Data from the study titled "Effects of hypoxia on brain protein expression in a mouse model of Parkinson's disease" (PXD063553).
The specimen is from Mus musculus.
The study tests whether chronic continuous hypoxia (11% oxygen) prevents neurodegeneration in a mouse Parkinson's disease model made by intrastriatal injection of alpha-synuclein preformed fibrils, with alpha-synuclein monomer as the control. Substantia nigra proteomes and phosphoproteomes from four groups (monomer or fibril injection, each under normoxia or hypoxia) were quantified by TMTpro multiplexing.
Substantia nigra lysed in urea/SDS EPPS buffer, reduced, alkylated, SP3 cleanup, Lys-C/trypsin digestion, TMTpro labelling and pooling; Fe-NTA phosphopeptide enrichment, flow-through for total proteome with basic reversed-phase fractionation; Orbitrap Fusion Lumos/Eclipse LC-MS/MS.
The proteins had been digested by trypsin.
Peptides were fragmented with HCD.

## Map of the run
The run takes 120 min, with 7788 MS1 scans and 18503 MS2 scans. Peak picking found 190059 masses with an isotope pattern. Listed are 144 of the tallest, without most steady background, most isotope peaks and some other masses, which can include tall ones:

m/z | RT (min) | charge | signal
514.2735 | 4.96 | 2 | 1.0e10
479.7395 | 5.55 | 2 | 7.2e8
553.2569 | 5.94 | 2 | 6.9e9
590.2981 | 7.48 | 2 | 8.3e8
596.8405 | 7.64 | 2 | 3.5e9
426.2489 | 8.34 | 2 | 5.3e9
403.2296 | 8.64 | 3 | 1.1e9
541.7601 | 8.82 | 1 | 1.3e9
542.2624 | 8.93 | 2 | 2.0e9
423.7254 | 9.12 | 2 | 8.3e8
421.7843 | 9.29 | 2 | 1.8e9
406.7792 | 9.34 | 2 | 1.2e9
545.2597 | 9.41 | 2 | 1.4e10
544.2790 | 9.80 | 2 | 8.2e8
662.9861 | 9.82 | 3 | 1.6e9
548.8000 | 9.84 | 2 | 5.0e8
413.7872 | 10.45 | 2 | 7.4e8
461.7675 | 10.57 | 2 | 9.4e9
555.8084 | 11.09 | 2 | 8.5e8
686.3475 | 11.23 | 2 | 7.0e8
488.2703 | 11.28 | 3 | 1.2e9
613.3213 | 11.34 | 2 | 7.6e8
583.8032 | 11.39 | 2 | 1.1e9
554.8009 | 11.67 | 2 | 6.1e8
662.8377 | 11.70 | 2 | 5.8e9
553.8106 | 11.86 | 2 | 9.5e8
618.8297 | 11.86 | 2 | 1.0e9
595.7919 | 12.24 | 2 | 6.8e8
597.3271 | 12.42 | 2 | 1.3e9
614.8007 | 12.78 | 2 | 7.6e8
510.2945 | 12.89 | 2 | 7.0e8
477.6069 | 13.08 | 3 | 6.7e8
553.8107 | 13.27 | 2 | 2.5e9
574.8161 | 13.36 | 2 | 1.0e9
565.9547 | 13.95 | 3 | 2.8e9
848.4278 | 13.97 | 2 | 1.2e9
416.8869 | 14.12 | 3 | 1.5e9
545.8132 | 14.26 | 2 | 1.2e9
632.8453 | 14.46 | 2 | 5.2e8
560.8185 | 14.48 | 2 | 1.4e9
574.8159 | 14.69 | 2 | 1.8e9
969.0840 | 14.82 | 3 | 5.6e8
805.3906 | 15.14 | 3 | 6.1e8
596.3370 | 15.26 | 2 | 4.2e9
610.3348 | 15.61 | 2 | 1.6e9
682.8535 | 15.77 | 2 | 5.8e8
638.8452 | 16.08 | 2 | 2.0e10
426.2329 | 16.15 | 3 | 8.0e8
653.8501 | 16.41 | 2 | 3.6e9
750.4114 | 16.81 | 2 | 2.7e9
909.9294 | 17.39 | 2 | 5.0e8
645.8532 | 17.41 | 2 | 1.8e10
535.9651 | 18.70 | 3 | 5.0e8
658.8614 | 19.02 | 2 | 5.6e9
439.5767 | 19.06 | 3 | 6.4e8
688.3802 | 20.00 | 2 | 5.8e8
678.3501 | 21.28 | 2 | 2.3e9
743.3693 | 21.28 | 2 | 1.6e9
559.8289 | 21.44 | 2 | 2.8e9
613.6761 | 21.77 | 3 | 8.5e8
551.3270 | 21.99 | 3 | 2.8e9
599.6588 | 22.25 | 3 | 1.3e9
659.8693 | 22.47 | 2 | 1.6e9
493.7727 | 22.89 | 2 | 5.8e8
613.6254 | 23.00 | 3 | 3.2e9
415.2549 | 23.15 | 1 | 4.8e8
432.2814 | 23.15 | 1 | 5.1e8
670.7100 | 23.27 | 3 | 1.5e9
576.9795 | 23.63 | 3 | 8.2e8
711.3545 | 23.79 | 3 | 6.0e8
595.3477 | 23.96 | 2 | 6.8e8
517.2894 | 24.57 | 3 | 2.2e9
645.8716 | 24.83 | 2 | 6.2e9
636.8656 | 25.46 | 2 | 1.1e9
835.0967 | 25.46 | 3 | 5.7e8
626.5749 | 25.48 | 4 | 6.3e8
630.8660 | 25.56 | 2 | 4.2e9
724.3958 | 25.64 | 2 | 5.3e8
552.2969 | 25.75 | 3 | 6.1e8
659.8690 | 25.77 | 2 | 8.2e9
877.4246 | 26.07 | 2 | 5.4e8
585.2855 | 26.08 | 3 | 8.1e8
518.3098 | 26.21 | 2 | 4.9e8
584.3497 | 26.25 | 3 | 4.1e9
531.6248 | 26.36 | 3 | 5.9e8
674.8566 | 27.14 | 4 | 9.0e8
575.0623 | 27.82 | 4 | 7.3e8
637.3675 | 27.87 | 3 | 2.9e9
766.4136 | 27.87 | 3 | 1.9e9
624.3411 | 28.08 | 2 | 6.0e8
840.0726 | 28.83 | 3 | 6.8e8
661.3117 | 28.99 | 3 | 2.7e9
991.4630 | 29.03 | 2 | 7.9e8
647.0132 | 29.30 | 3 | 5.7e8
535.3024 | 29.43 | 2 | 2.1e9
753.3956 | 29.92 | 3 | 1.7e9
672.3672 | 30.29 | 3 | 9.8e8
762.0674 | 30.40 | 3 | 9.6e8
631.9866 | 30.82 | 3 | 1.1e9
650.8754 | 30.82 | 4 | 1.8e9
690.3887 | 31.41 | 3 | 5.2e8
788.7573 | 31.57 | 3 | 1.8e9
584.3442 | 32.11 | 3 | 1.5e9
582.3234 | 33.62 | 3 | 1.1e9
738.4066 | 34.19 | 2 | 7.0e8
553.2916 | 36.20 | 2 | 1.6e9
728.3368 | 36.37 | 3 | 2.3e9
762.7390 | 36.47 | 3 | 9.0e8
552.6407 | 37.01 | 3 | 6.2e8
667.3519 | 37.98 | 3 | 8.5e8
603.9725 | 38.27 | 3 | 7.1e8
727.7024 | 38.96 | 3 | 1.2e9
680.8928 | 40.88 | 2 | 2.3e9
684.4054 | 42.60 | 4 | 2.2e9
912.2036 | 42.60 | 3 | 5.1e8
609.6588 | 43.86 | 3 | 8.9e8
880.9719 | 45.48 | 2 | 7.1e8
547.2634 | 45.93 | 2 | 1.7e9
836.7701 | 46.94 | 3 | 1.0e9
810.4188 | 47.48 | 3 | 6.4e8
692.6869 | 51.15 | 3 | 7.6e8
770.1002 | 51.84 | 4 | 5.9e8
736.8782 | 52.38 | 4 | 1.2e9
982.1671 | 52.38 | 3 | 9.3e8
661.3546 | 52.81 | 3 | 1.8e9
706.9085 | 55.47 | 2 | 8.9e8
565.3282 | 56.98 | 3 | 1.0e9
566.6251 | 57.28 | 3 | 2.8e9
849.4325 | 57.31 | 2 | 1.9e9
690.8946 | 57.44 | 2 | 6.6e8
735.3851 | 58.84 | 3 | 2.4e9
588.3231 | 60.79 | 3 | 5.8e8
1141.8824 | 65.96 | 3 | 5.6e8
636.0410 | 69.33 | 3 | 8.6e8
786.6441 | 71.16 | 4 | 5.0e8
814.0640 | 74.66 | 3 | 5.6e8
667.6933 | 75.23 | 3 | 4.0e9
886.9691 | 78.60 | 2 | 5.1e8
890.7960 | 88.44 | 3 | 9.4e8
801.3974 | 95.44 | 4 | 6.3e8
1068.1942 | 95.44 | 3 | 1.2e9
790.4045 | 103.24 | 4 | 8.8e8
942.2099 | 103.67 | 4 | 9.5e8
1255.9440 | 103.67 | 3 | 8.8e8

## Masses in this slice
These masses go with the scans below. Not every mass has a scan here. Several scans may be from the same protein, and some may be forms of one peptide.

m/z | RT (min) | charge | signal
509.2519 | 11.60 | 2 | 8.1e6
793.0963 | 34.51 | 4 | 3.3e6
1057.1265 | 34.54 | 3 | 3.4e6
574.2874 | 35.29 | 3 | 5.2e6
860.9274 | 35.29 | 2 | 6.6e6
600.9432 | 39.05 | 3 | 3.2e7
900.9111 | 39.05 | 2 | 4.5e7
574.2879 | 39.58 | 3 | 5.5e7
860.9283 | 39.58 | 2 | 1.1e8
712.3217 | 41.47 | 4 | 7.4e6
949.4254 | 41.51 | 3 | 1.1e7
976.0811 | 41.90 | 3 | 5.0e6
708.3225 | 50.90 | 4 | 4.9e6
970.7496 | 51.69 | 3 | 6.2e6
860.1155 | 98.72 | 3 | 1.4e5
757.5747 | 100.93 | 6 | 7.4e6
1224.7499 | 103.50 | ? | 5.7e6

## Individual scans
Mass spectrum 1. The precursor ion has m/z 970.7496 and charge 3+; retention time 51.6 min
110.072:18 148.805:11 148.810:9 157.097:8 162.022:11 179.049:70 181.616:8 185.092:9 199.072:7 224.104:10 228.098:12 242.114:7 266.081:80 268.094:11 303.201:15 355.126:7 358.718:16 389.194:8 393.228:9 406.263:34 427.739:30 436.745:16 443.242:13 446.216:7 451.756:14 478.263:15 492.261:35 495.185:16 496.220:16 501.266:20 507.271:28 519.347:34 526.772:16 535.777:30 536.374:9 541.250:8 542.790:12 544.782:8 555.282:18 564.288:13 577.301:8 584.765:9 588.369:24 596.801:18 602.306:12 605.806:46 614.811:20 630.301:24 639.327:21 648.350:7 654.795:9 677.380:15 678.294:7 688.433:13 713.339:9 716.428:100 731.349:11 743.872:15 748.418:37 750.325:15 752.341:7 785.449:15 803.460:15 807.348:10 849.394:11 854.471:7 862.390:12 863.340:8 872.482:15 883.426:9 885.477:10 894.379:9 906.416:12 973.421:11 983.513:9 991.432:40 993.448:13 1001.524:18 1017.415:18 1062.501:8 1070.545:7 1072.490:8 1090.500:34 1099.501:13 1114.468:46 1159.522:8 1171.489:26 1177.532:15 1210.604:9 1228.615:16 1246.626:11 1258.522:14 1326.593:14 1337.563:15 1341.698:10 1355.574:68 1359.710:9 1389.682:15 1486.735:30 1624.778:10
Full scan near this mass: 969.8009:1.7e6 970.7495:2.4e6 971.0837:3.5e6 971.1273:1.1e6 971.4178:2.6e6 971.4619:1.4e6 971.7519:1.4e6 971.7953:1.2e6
Peak labels: 179.05 [y1 +C[+57.0215]], 266.08 [y2 +S], 863.34 [y7], 1017.42 [y9 +PG], 1114.47 [y10 +P], 1171.49 [y11 +G], 1258.52 [y12 +S], 1355.57 [y13 +P], 678.29 [y13(2+)], 406.26 [b1 +[+304.2071]-T], 519.35 [b2 +L], 1337.56 [y13-18], 588.37 [b3-98], 716.43 [b4-98], 803.46 [b5-98], 883.43 [b5-18], 1099.50 [b7-98], 224.10 [internal PSG-18], 242.11 [internal PSG], 389.19 [internal PPGH], 110.07 [imm(H)]
Peptide matches:
1. [+304.2071]-TLS[+79.9663]QSS[+79.9663]ESGTLPSGPPGHTMEVSC[+57.0215]: likely
2. [+304.2071]-TLS[+79.9663]QSSES[+79.9663]GTLPSGPPGHTMEVSC[+57.0215]: unlikely
3. [+304.2071]-TLS[+79.9663]QSSESGT[+79.9663]LPSGPPGHTMEVSC[+57.0215]: unlikely
4. [+304.2071]-TLS[+79.9663]QS[+79.9663]SESGTLPSGPPGHTMEVSC[+57.0215]: unlikely
Too few site-determining ions to place the modification firmly.
From: Protein NDRG2 (Ndrg2, Q9QYG0)

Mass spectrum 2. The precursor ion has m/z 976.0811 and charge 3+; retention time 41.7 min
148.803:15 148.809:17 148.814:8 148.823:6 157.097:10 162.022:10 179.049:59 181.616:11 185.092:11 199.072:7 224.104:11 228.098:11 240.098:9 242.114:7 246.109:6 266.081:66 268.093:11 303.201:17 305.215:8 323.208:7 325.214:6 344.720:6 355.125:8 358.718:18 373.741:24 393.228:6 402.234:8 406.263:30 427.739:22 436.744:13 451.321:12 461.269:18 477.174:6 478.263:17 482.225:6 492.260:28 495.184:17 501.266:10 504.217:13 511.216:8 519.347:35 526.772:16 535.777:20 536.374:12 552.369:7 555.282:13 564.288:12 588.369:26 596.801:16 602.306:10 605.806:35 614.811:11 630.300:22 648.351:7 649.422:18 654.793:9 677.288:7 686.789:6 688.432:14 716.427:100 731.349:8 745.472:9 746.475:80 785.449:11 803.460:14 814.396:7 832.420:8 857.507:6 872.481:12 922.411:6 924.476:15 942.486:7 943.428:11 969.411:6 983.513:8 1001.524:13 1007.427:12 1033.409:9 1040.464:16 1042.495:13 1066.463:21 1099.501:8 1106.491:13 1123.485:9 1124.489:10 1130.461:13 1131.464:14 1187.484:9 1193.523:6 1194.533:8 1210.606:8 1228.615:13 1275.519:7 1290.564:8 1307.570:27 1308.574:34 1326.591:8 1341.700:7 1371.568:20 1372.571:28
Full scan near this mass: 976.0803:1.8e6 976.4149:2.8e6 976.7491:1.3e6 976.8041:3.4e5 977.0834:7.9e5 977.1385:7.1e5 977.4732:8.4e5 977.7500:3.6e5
Peak labels: 179.05 [y1 +C[+57.0215]], 266.08 [y2 +S], 1033.41 [y9], 1130.46 [y10 +P], 1187.48 [y11 +G], 1371.57 [y13 +PS], 406.26 [b1 +[+304.2071]-T], 519.35 [b2 +L], 969.41 [y9-64], 1066.46 [y10-64], 1123.49 [y11-64], 1307.57 [y13-64], 677.29 [y13-18(2+)], 588.37 [b3-98], 716.43 [b4-98], 803.46 [b5-98], 1099.50 [b7-98], 943.43 [precursor-98(3+)], 224.10 [internal PSG-18], 228.10 [internal SGT-18], 242.11 [internal PSG], 246.11 [internal SGT], 305.22 [whole tag], 1124.49 [y11-64 M+1], 1131.46 [y10 M+1], 1308.57 [y13-64 M+1], 1372.57 [y13 M+1]
Peptide matches:
1. [+304.2071]-TLS[+79.9663]QSS[+79.9663]ESGTLPSGPPGHTM[+15.9949]EVSC[+57.0215]: likely
2. [+304.2071]-TLS[+79.9663]QSSES[+79.9663]GTLPSGPPGHTM[+15.9949]EVSC[+57.0215]: unlikely
3. [+304.2071]-TLS[+79.9663]QSSESGT[+79.9663]LPSGPPGHTM[+15.9949]EVSC[+57.0215]: unlikely
Too few site-determining ions to place the modification firmly.
From: Protein NDRG2 (Ndrg2, Q9QYG0)

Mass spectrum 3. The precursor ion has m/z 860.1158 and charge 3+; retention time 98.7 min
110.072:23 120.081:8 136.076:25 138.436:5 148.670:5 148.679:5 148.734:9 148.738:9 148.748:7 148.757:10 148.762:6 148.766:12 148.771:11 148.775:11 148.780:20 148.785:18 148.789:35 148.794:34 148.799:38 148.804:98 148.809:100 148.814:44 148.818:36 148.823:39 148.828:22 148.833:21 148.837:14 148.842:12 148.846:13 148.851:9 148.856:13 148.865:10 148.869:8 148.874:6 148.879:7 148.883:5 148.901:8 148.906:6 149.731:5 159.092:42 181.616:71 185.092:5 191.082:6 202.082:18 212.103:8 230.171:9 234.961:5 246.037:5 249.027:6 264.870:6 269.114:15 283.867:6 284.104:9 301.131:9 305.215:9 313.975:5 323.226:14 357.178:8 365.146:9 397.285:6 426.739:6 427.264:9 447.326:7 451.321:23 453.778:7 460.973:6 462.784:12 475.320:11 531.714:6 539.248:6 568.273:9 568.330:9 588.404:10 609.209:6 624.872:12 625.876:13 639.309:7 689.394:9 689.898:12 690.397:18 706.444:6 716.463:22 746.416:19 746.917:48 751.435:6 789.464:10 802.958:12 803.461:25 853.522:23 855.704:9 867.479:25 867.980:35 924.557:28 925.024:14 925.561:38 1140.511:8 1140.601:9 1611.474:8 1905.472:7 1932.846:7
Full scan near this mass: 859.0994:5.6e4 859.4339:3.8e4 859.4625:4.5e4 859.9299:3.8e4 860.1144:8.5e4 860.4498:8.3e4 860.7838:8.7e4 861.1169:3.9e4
Peak labels: 269.11 [y2 +SY], 475.32 [b2 +[+304.2071]-GI], 588.40 [b3 +I], 716.46 [b4 +Q], 853.52 [b5 +H], 427.26 [b5(2+)], 924.56 [b6 +A], 462.78 [b6(2+)], 568.33 [b8(2+) +PN], 624.87 [b9(2+) +L], 689.39 [b10(2+) +E], 746.42 [b11(2+) +N], 802.96 [b12(2+) +I], 867.48 [b13(2+) +E], 365.15 [y3-18], 453.78 [b6-18(2+)], 447.33 [a2], 357.18 [internal NLE], 568.27 [internal PNLEN], 110.07 [imm(H)], 136.08 [imm(Y)], 159.09 [imm(W)], 305.22 [whole tag], 689.90 [b10(2+) M+1], 690.40 [b10(2+) M+2], 867.98 [b13(2+) M+1]
Peptide matches:
1. [+304.2071]-GIIQHAPNLENIELYWNSY: confident
From: Protein NDRG2 (Ndrg2, Q9QYG0)

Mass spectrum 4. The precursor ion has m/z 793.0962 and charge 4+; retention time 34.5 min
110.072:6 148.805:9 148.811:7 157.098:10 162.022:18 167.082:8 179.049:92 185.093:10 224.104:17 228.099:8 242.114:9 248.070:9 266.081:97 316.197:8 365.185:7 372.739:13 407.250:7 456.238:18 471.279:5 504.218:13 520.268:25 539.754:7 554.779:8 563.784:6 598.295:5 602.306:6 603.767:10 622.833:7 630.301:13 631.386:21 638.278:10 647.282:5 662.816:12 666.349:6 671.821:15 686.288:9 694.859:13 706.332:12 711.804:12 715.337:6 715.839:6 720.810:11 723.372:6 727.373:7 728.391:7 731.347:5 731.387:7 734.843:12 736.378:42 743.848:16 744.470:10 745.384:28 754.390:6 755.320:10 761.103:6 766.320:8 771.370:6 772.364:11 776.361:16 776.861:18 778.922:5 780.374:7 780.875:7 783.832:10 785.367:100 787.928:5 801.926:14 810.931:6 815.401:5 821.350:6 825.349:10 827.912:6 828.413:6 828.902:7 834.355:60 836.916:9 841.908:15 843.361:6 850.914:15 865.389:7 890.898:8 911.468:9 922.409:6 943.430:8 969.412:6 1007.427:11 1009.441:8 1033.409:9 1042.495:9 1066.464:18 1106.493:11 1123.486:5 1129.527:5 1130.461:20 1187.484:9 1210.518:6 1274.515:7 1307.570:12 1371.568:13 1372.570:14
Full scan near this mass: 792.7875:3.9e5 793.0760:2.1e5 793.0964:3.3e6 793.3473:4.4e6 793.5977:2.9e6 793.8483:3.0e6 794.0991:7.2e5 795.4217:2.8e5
Peak labels: 179.05 [y1 +C[+57.0215]], 266.08 [y2 +S], 1033.41 [y9], 1130.46 [y10 +P], 1187.48 [y11 +G], 1274.52 [y12 +S], 1371.57 [y13 +P], 686.29 [y13(2+)], 865.39 [y17(2+)], 365.19 [b3(2+) +[+304.2071]-S[+79.9663]RT], 1009.44 [b5 +LS[+79.9663]], 720.81 [b9(2+)], 843.36 [b12(2+) +SGT], 248.07 [y2-18], 969.41 [y9-64], 1066.46 [y10-64], 1123.49 [y11-64], 1210.52 [y12-64], 1307.57 [y13-64], 631.39 [b3-98], 316.20 [b3-98(2+)], 744.47 [b4-98], 372.74 [b4-98(2+)], 911.47 [b5-98], 456.24 [b5-98(2+)], 520.27 [b6-98(2+)], 563.78 [b7-98(2+)], 603.77 [b7-18(2+)], 647.28 [b8-18(2+)], 671.82 [b9-98(2+)], 711.80 [b9-18(2+)], 715.34 [b10-98(2+)], 755.32 [b10-18(2+)], 743.85 [b11-98(2+)], 783.83 [b11-18(2+)], 834.36 [b12-18(2+)], 850.91 [b13-98(2+)], 890.90 [b13-18(2+)], 157.10 [internal PS-28], 167.08 [internal PS-18], 185.09 [internal PS], 224.10 [internal PSG-18], 242.11 [internal PSG], 110.07 [imm(H)], 715.84 [b10-98(2+) M+1], 1372.57 [y13 M+1]
Peptide matches:
1. [+304.2071]-S[+79.9663]RTLS[+79.9663]QSSESGTLPSGPPGHTM[+15.9949]EVSC[+57.0215]: likely
2. [+304.2071]-SRT[+79.9663]LS[+79.9663]QSSESGTLPSGPPGHTM[+15.9949]EVSC[+57.0215]: unlikely
Too few site-determining ions to place the modification firmly.
From: Protein NDRG2 (Ndrg2, Q9QYG0)

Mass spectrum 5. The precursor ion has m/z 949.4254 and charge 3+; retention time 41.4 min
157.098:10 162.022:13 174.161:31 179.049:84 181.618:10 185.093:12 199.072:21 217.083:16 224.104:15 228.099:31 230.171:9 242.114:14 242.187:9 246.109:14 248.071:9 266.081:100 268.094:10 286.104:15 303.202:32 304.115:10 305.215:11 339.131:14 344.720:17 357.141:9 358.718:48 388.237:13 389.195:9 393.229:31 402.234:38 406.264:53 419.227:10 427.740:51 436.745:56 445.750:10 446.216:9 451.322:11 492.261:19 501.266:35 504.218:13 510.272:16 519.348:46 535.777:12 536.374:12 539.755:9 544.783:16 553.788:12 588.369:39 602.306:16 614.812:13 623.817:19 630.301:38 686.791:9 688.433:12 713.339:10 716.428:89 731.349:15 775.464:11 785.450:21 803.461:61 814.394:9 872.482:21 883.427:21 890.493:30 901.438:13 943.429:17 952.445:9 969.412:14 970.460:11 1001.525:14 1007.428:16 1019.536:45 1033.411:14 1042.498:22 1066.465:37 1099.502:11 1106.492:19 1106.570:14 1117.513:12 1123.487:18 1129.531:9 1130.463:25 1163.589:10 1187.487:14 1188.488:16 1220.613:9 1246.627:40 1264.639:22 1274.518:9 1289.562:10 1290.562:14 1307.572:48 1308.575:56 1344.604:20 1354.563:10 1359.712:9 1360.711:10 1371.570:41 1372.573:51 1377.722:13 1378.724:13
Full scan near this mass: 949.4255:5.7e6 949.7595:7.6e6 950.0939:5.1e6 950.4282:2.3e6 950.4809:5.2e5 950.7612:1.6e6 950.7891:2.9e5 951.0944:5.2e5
Peak labels: 179.05 [y1 +C[+57.0215]], 266.08 [y2 +S], 1033.41 [y9], 1130.46 [y10 +P], 1187.49 [y11 +G], 1274.52 [y12 +S], 1371.57 [y13 +P], 406.26 [b1 +[+304.2071]-T], 519.35 [b2 +L], 901.44 [b5 +S[+79.9663]QS], 1117.51 [b7 +SE], 248.07 [y2-18], 969.41 [y9-64], 1066.47 [y10-64], 1123.49 [y11-64], 1307.57 [y13-64], 588.37 [b3-98], 716.43 [b4-98], 803.46 [b5-98], 883.43 [b5-18], 890.49 [b6-98], 970.46 [b6-18], 1019.54 [b7-98], 1099.50 [b7-18], 1106.57 [b8-98], 1163.59 [b9-98], 1264.64 [b10-98], 1344.60 [b10-18], 1377.72 [b11-98], 943.43 [precursor-18(3+)], 224.10 [internal PSG-18], 228.10 [internal SGT-18], 242.11 [internal PSG], 246.11 [internal SGT], 286.10 [internal SSE-18], 304.12 [internal SSE], 389.20 [internal PPGH], 305.22 [whole tag], 1188.49 [y11 M+1], 1308.58 [y13-64 M+1], 1372.57 [y13 M+1], 1378.72 [b11-98 M+1]
Peptide matches:
1. [+304.2071]-TLS[+79.9663]QSSESGTLPSGPPGHTM[+15.9949]EVSC[+57.0215]: confident
From: Protein NDRG2 (Ndrg2, Q9QYG0)

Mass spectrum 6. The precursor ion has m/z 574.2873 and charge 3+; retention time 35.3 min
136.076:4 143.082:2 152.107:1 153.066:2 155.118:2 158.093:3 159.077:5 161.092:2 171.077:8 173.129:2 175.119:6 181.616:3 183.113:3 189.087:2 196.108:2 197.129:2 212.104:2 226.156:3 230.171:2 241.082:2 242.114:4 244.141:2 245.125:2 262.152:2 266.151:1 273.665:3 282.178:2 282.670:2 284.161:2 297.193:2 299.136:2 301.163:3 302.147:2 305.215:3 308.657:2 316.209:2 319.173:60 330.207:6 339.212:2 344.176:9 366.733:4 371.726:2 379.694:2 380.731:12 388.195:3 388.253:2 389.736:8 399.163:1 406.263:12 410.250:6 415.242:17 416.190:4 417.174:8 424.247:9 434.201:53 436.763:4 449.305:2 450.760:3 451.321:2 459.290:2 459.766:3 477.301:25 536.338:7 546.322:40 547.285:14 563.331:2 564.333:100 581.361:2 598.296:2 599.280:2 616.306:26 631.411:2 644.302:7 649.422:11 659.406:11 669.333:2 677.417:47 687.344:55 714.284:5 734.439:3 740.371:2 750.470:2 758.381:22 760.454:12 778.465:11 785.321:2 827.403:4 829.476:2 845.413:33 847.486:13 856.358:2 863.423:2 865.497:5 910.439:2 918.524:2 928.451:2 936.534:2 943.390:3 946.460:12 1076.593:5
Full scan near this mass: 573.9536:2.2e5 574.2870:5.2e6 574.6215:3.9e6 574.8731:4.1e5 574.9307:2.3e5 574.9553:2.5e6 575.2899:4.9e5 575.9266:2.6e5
Peak labels: 175.12 [y1 +R], 262.15 [y2 +S], 319.17 [y3 +G], 434.20 [y4 +D], 547.29 [y5 +I], 714.28 [y6 +S[+79.9663]], 785.32 [y7 +A], 856.36 [y8 +A], 943.39 [y9 +S], 406.26 [b1 +[+304.2071]-T], 477.30 [b2 +A], 564.33 [b3 +S], 677.42 [b4 +L], 778.47 [b5 +T], 865.50 [b6 +S], 936.53 [b7 +A], 158.09 [y1-17], 244.14 [y2-18], 245.13 [y2-17], 301.16 [y3-18], 302.15 [y3-17], 416.19 [y4-18], 417.17 [y4-17], 616.31 [y6-98], 308.66 [y6-98(2+)], 687.34 [y7-98], 344.18 [y7-98(2+)], 758.38 [y8-98], 379.69 [y8-98(2+)], 845.41 [y9-98], 946.46 [y10-98], 459.29 [b2-18], 546.32 [b3-18], 659.41 [b4-18], 760.45 [b5-18], 847.49 [b6-18], 918.52 [b7-18], 1076.59 [b9-98], 449.31 [a2], 536.34 [a3], 649.42 [a4], 750.47 [a5], 143.08 [internal AA], 159.08 [internal AS], 161.09 [internal TS-28], 171.08 [internal TS-18], 189.09 [internal TS], 305.22 [whole tag]
Peptide matches:
1. [+304.2071]-TASLTSAAS[+79.9663]IDGSR: confident
From: Protein NDRG2 (Ndrg2, Q9QYG0)

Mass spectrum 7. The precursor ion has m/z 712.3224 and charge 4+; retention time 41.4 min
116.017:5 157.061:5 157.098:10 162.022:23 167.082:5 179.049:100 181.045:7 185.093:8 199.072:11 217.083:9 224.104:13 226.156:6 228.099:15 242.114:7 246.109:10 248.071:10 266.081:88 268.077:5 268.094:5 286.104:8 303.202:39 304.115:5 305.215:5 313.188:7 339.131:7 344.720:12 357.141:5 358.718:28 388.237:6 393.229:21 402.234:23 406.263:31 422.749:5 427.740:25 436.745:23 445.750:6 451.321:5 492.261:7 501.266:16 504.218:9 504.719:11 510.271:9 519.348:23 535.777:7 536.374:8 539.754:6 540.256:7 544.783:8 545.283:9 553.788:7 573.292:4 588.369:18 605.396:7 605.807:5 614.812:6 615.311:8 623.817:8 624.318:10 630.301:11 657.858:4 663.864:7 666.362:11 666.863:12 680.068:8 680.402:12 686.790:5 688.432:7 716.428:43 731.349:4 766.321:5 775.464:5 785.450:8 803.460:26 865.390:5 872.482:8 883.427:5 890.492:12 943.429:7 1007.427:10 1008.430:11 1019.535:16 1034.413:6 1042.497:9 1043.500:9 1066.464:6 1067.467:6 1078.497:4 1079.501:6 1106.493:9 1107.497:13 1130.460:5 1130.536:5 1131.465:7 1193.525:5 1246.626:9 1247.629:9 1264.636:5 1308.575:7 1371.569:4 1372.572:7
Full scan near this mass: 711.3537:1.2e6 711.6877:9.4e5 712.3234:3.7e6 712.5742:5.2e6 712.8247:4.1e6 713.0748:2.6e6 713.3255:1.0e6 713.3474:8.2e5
Same neutral mass as scan 5, in a different charge state and at about the same time. The peaks in common include that scan's b1, b2, y1, y2, y10 and y13.
Peak labels: 179.05 [y1 +C[+57.0215]], 266.08 [y2 +S], 1130.46 [y10], 1371.57 [y13 +PSG], 865.39 [y17(2+)], 406.26 [b1 +[+304.2071]-T], 519.35 [b2 +L], 248.07 [y2-18], 1066.46 [y10-64], 588.37 [b3-98], 716.43 [b4-98], 803.46 [b5-98], 883.43 [b5-18], 890.49 [b6-98], 1019.54 [b7-98], 1264.64 [b10-98], 224.10 [internal PSG-18], 228.10 [internal SGT-18], 242.11 [internal PSG], 246.11 [internal SGT], 286.10 [internal SSE-18], 304.12 [internal SSE], 305.22 [whole tag], 1067.47 [y10-64 M+1], 1131.47 [y10 M+1], 1372.57 [y13 M+1]
Peptide matches:
1. [+304.2071]-TLS[+79.9663]QSSESGTLPSGPPGHTM[+15.9949]EVSC[+57.0215]: confident
From: Protein NDRG2 (Ndrg2, Q9QYG0)

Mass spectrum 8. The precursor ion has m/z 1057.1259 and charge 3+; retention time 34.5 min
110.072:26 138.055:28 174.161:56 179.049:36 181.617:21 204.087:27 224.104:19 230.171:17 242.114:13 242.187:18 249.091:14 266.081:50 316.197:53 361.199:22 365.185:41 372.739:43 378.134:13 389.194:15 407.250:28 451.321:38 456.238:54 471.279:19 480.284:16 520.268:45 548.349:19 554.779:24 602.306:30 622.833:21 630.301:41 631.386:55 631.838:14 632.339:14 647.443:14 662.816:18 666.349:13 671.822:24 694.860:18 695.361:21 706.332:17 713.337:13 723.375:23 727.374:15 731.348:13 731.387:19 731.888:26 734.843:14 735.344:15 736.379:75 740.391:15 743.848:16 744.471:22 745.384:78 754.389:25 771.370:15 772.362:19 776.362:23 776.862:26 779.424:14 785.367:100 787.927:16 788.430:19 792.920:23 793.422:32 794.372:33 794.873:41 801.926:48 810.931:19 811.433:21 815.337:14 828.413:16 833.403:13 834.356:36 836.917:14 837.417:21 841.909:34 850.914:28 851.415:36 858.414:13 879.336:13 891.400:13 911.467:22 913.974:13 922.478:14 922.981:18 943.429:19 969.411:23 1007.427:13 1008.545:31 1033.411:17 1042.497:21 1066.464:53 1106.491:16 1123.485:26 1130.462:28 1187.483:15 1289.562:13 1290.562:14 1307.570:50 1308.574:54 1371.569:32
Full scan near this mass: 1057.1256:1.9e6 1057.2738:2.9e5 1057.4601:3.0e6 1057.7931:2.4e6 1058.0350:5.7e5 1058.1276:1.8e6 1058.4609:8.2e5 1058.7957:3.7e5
Relative to scan 7, the neutral mass is about 323.10 Da heavier. The peaks in common include that scan's y1, y2, y10 and y13.
Peak labels: 179.05 [y1 +C[+57.0215]], 266.08 [y2 +S], 879.34 [y7], 1033.41 [y9 +PG], 1130.46 [y10 +P], 1187.48 [y11 +G], 1371.57 [y13 +PS], 548.35 [b2 +[+304.2071]-SR], 365.19 [b3(2+) +T[+79.9663]], 815.34 [y7-64], 969.41 [y9-64], 1066.46 [y10-64], 1123.49 [y11-64], 1307.57 [y13-64], 631.39 [b3-98], 316.20 [b3-98(2+)], 744.47 [b4-98], 372.74 [b4-98(2+)], 911.47 [b5-98], 456.24 [b5-98(2+)], 520.27 [b6-98(2+)], 671.82 [b9-98(2+)], 743.85 [b11-98(2+)], 794.37 [b12-98(2+)], 834.36 [b12-18(2+)], 850.91 [b13-98(2+)], 224.10 [internal PSG-18], 242.11 [internal PSG], 378.13 [internal TM[+15.9949]E], 389.19 [internal PPGH], 110.07 [imm(H)], 794.87 [b12-98(2+) M+1], 851.42 [b13-98(2+) M+1], 1308.57 [y13-64 M+1]
Peptide matches:
1. [+304.2071]-SRT[+79.9663]LS[+79.9663]QSSESGTLPSGPPGHTM[+15.9949]EVSC[+57.0215]: likely
2. [+304.2071]-S[+79.9663]RTLS[+79.9663]QSSESGTLPSGPPGHTM[+15.9949]EVSC[+57.0215]: unlikely
Too few site-determining ions to place the modification firmly.
From: Protein NDRG2 (Ndrg2, Q9QYG0)

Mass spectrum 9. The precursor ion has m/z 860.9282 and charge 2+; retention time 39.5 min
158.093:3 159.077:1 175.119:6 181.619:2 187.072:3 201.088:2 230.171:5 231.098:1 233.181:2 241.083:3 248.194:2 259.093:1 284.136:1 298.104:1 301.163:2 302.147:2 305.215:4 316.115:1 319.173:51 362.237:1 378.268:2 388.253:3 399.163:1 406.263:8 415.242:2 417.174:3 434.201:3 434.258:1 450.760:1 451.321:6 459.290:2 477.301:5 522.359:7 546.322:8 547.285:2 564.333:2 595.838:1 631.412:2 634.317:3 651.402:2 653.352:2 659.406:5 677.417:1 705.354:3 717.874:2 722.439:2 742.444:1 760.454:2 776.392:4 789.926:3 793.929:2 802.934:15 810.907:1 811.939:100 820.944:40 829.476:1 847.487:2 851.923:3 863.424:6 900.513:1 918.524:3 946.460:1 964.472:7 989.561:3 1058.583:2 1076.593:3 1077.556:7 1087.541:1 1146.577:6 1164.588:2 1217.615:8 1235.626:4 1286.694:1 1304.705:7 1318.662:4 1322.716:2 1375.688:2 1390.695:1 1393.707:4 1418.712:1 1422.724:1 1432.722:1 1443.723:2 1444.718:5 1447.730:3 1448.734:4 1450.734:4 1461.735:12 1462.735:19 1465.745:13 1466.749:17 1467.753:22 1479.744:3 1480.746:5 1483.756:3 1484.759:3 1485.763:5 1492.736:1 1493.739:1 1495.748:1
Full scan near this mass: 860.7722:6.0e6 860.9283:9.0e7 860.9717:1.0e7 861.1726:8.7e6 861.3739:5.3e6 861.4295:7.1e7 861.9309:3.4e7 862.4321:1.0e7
Same neutral mass as scan 6, in a different charge state, but 4 min later. A modification may sit on another residue here, which would move the fragments between the two sites. Recurring here: that scan's b1, b2, y1, y3, y4 and y5.
Peak labels: 175.12 [y1 +R], 319.17 [y3 +GS], 434.20 [y4 +D], 547.29 [y5 +I], 634.32 [y6 +S], 705.35 [y7 +A], 776.39 [y8 +A], 863.42 [y9 +S], 964.47 [y10 +T], 1077.56 [y11 +L], 406.26 [b1 +[+304.2071]-T], 477.30 [b2 +A], 1087.54 [b8], 158.09 [y1-17], 301.16 [y3-18], 302.15 [y3-17], 417.17 [y4-17], 946.46 [y10-18], 1146.58 [y12-98], 1217.62 [y13-98], 459.29 [b2-18], 546.32 [b3-98], 659.41 [b4-98], 760.45 [b5-98], 847.49 [b6-98], 918.52 [b7-98], 989.56 [b8-98], 1076.59 [b9-98], 1304.71 [b11-98], 378.27 [a1], 811.94 [precursor-98(2+)], 851.92 [precursor-18(2+)], 159.08 [internal SA], 305.22 [whole tag]
Peptide matches:
1. [+304.2071]-TAS[+79.9663]LTSAASIDGSR: probable
From: Protein NDRG2 (Ndrg2, Q9QYG0)

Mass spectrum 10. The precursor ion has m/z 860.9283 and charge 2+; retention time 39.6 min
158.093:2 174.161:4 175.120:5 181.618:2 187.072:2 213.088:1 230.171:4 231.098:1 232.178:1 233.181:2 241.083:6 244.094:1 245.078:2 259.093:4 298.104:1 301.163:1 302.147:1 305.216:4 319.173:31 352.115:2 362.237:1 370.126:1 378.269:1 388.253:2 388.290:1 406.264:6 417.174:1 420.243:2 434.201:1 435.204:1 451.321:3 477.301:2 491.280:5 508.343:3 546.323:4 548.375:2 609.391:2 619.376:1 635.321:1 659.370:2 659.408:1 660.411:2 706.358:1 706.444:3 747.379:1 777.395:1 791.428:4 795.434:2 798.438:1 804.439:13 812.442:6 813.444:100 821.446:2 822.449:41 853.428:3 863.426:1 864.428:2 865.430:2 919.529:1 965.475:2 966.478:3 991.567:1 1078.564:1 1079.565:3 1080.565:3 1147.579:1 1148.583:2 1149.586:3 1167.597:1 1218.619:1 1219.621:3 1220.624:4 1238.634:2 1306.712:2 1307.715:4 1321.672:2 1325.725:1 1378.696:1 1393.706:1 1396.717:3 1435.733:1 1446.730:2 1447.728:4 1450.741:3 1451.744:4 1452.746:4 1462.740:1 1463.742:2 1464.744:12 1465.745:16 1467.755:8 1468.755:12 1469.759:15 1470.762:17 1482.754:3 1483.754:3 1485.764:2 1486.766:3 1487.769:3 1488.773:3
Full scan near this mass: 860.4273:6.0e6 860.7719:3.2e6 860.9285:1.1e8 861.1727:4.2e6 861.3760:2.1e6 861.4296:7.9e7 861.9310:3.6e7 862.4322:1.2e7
The same precursor as scan 9 and at about the same time. Recurring here: scan 9's b1, b2, y1, y3, y4 and y9.
Peak labels: 175.12 [y1 +R], 319.17 [y3 +GS], 434.20 [y4 +D], 863.43 [y9], 406.26 [b1 +[+304.2071]-T], 477.30 [b2 +A], 158.09 [y1-17], 301.16 [y3-18], 302.15 [y3-17], 417.17 [y4-17], 546.32 [b3-98], 659.41 [b4-98], 378.27 [a1], 305.22 [whole tag]
Peptide matches:
1. [+304.2071]-TAS[+79.9663]LTSAASIDGSR: likely
2. [+304.2071]-TASLT[+79.9663]SAASIDGSR: unlikely
Too few site-determining ions to place the modification firmly.
From: Protein NDRG2 (Ndrg2, Q9QYG0)

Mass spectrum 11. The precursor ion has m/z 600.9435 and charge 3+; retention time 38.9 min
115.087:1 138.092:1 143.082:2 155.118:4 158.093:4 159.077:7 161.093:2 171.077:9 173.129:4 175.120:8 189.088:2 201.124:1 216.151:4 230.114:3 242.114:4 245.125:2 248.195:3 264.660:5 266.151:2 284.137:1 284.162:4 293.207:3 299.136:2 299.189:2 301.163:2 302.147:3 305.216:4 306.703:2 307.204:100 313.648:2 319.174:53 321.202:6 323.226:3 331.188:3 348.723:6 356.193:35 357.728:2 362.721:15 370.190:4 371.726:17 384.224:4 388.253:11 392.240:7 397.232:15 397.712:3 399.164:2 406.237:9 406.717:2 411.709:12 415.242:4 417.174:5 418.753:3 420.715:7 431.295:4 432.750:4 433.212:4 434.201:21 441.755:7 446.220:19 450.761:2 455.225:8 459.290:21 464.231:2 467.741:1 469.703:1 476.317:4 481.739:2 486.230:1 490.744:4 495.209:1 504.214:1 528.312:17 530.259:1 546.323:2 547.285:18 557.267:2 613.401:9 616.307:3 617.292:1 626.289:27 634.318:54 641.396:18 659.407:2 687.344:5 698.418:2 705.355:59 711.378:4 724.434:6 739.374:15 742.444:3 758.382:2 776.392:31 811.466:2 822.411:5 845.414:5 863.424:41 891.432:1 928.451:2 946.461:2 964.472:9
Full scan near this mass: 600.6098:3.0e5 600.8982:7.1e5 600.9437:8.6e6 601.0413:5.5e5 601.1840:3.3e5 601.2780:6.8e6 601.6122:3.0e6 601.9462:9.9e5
Relative to scan 9, this peptide measures about 79.97 Da heavier. Recurring here: that scan's y3, y4, y5, y6, y7, y8, y9 and y10. Moved by the same mass: scan 9's b1 to 486.23, b2 to 557.27.
Peak labels: 175.12 [y1 +R], 319.17 [y3 +GS], 434.20 [y4 +D], 547.29 [y5 +I], 634.32 [y6 +S], 705.36 [y7 +A], 776.39 [y8 +A], 863.42 [y9 +S], 964.47 [y10 +T], 486.23 [b1 +[+304.2071]-T[+79.9663]], 557.27 [b2 +A], 158.09 [y1-17], 245.13 [y2-17], 301.16 [y3-18], 302.15 [y3-17], 417.17 [y4-17], 530.26 [y5-17], 616.31 [y6-18], 617.29 [y6-17], 687.34 [y7-18], 758.38 [y8-18], 845.41 [y9-18], 946.46 [y10-18], 459.29 [b2-98], 626.29 [b3-98], 739.37 [b4-98], 115.09 [internal AA-28], 143.08 [internal AA], 159.08 [internal SA], 161.09 [internal TS-28], 171.08 [internal TS-18], 173.13 [internal SI-28], 189.09 [internal TS], 201.12 [internal SI], 230.11 [internal SAA], 305.22 [whole tag]
Peptide matches:
1. [+304.2071]-T[+79.9663]AS[+79.9663]LTSAASIDGSR: confident
From: Protein NDRG2 (Ndrg2, Q9QYG0)

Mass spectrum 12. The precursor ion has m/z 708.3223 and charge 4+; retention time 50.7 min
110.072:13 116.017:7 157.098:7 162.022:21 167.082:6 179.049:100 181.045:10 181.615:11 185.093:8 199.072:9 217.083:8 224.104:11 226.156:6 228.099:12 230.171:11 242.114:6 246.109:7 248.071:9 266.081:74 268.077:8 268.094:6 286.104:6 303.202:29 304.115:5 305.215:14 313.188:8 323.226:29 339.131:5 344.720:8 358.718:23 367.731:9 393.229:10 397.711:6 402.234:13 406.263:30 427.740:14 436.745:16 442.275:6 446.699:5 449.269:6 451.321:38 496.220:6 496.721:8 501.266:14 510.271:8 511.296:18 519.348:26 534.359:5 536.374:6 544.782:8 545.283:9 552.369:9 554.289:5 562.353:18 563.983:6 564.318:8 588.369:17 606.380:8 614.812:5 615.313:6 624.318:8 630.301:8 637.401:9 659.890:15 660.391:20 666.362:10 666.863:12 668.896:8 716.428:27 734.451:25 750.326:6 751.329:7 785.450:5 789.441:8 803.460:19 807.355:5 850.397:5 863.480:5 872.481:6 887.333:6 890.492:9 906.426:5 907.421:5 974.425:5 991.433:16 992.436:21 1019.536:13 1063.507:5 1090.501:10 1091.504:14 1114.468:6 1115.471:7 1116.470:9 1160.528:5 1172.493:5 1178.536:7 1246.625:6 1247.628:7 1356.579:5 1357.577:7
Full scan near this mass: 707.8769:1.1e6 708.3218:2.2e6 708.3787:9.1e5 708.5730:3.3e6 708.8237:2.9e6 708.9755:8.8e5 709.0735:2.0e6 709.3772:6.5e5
Compared with scan 5, this peptide measures about 15.99 Da lighter. Shared peaks include that scan's b1, b2, y1 and y2. Moved by the same mass: that scan's y10 to 1114.47.
Peak labels: 179.05 [y1 +C[+57.0215]], 266.08 [y2 +S], 1114.47 [y10], 406.26 [b1 +[+304.2071]-T], 519.35 [b2 +L], 606.38 [b3 +S], 248.07 [y2-18], 588.37 [b3-18], 716.43 [b4-18], 803.46 [b5-98], 890.49 [b6-98], 1019.54 [b7-98], 1160.53 [b20-17(2+)], 224.10 [internal PSG-18], 228.10 [internal SGT-18], 242.11 [internal PSG], 246.11 [internal SGT], 286.10 [internal SES-18], 304.12 [internal SES], 110.07 [imm(H)], 305.22 [whole tag], 1115.47 [y10 M+1], 1116.47 [y10 M+2]
Peptide matches:
1. [+304.2071]-TLSQS[+79.9663]SESGTLPSGPPGHTMEVSC[+57.0215]: likely
2. [+304.2071]-TLS[+79.9663]QSSESGTLPSGPPGHTMEVSC[+57.0215]: unlikely
Too few site-determining ions to place the modification firmly.
From: Protein NDRG2 (Ndrg2, Q9QYG0)

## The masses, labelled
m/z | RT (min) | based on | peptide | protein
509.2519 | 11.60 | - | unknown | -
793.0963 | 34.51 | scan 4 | [+304.2071]-S[+79.9663]RTLS[+79.9663]QSSESGTLPSGPPGHTM[+15.9949]EVSC[+57.0215] (site uncertain) | Ndrg2
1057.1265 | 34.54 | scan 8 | [+304.2071]-SRT[+79.9663]LS[+79.9663]QSSESGTLPSGPPGHTM[+15.9949]EVSC[+57.0215] (site uncertain) | Ndrg2
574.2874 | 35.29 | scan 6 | [+304.2071]-TASLTSAAS[+79.9663]IDGSR | Ndrg2
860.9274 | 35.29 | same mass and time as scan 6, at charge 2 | [+304.2071]-TASLTSAAS[+79.9663]IDGSR | Ndrg2
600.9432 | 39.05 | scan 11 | [+304.2071]-T[+79.9663]AS[+79.9663]LTSAASIDGSR | Ndrg2
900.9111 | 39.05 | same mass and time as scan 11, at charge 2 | [+304.2071]-T[+79.9663]AS[+79.9663]LTSAASIDGSR | Ndrg2
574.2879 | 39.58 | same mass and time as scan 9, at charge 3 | [+304.2071]-TAS[+79.9663]LTSAASIDGSR | Ndrg2
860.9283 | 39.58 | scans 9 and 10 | [+304.2071]-TAS[+79.9663]LTSAASIDGSR | Ndrg2
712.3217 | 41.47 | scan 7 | [+304.2071]-TLS[+79.9663]QSSESGTLPSGPPGHTM[+15.9949]EVSC[+57.0215] | Ndrg2
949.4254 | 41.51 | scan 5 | [+304.2071]-TLS[+79.9663]QSSESGTLPSGPPGHTM[+15.9949]EVSC[+57.0215] | Ndrg2
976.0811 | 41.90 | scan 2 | [+304.2071]-TLS[+79.9663]QSS[+79.9663]ESGTLPSGPPGHTM[+15.9949]EVSC[+57.0215] (site uncertain) | Ndrg2
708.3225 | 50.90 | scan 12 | [+304.2071]-TLSQS[+79.9663]SESGTLPSGPPGHTMEVSC[+57.0215] (site uncertain) | Ndrg2
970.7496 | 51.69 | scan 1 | [+304.2071]-TLS[+79.9663]QSS[+79.9663]ESGTLPSGPPGHTMEVSC[+57.0215] (site uncertain) | Ndrg2
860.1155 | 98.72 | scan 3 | [+304.2071]-GIIQHAPNLENIELYWNSY | Ndrg2
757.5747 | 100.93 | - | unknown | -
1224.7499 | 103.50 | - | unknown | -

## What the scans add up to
- Scans 1, 2, 3, 4, 5, 6, 7, 8, 9, 10, 11 and 12: 4 peptides of Protein NDRG2 (Ndrg2, Q9QYG0). These scans cover residues 219-237, 330-343 and 346-371 of its 371 residues.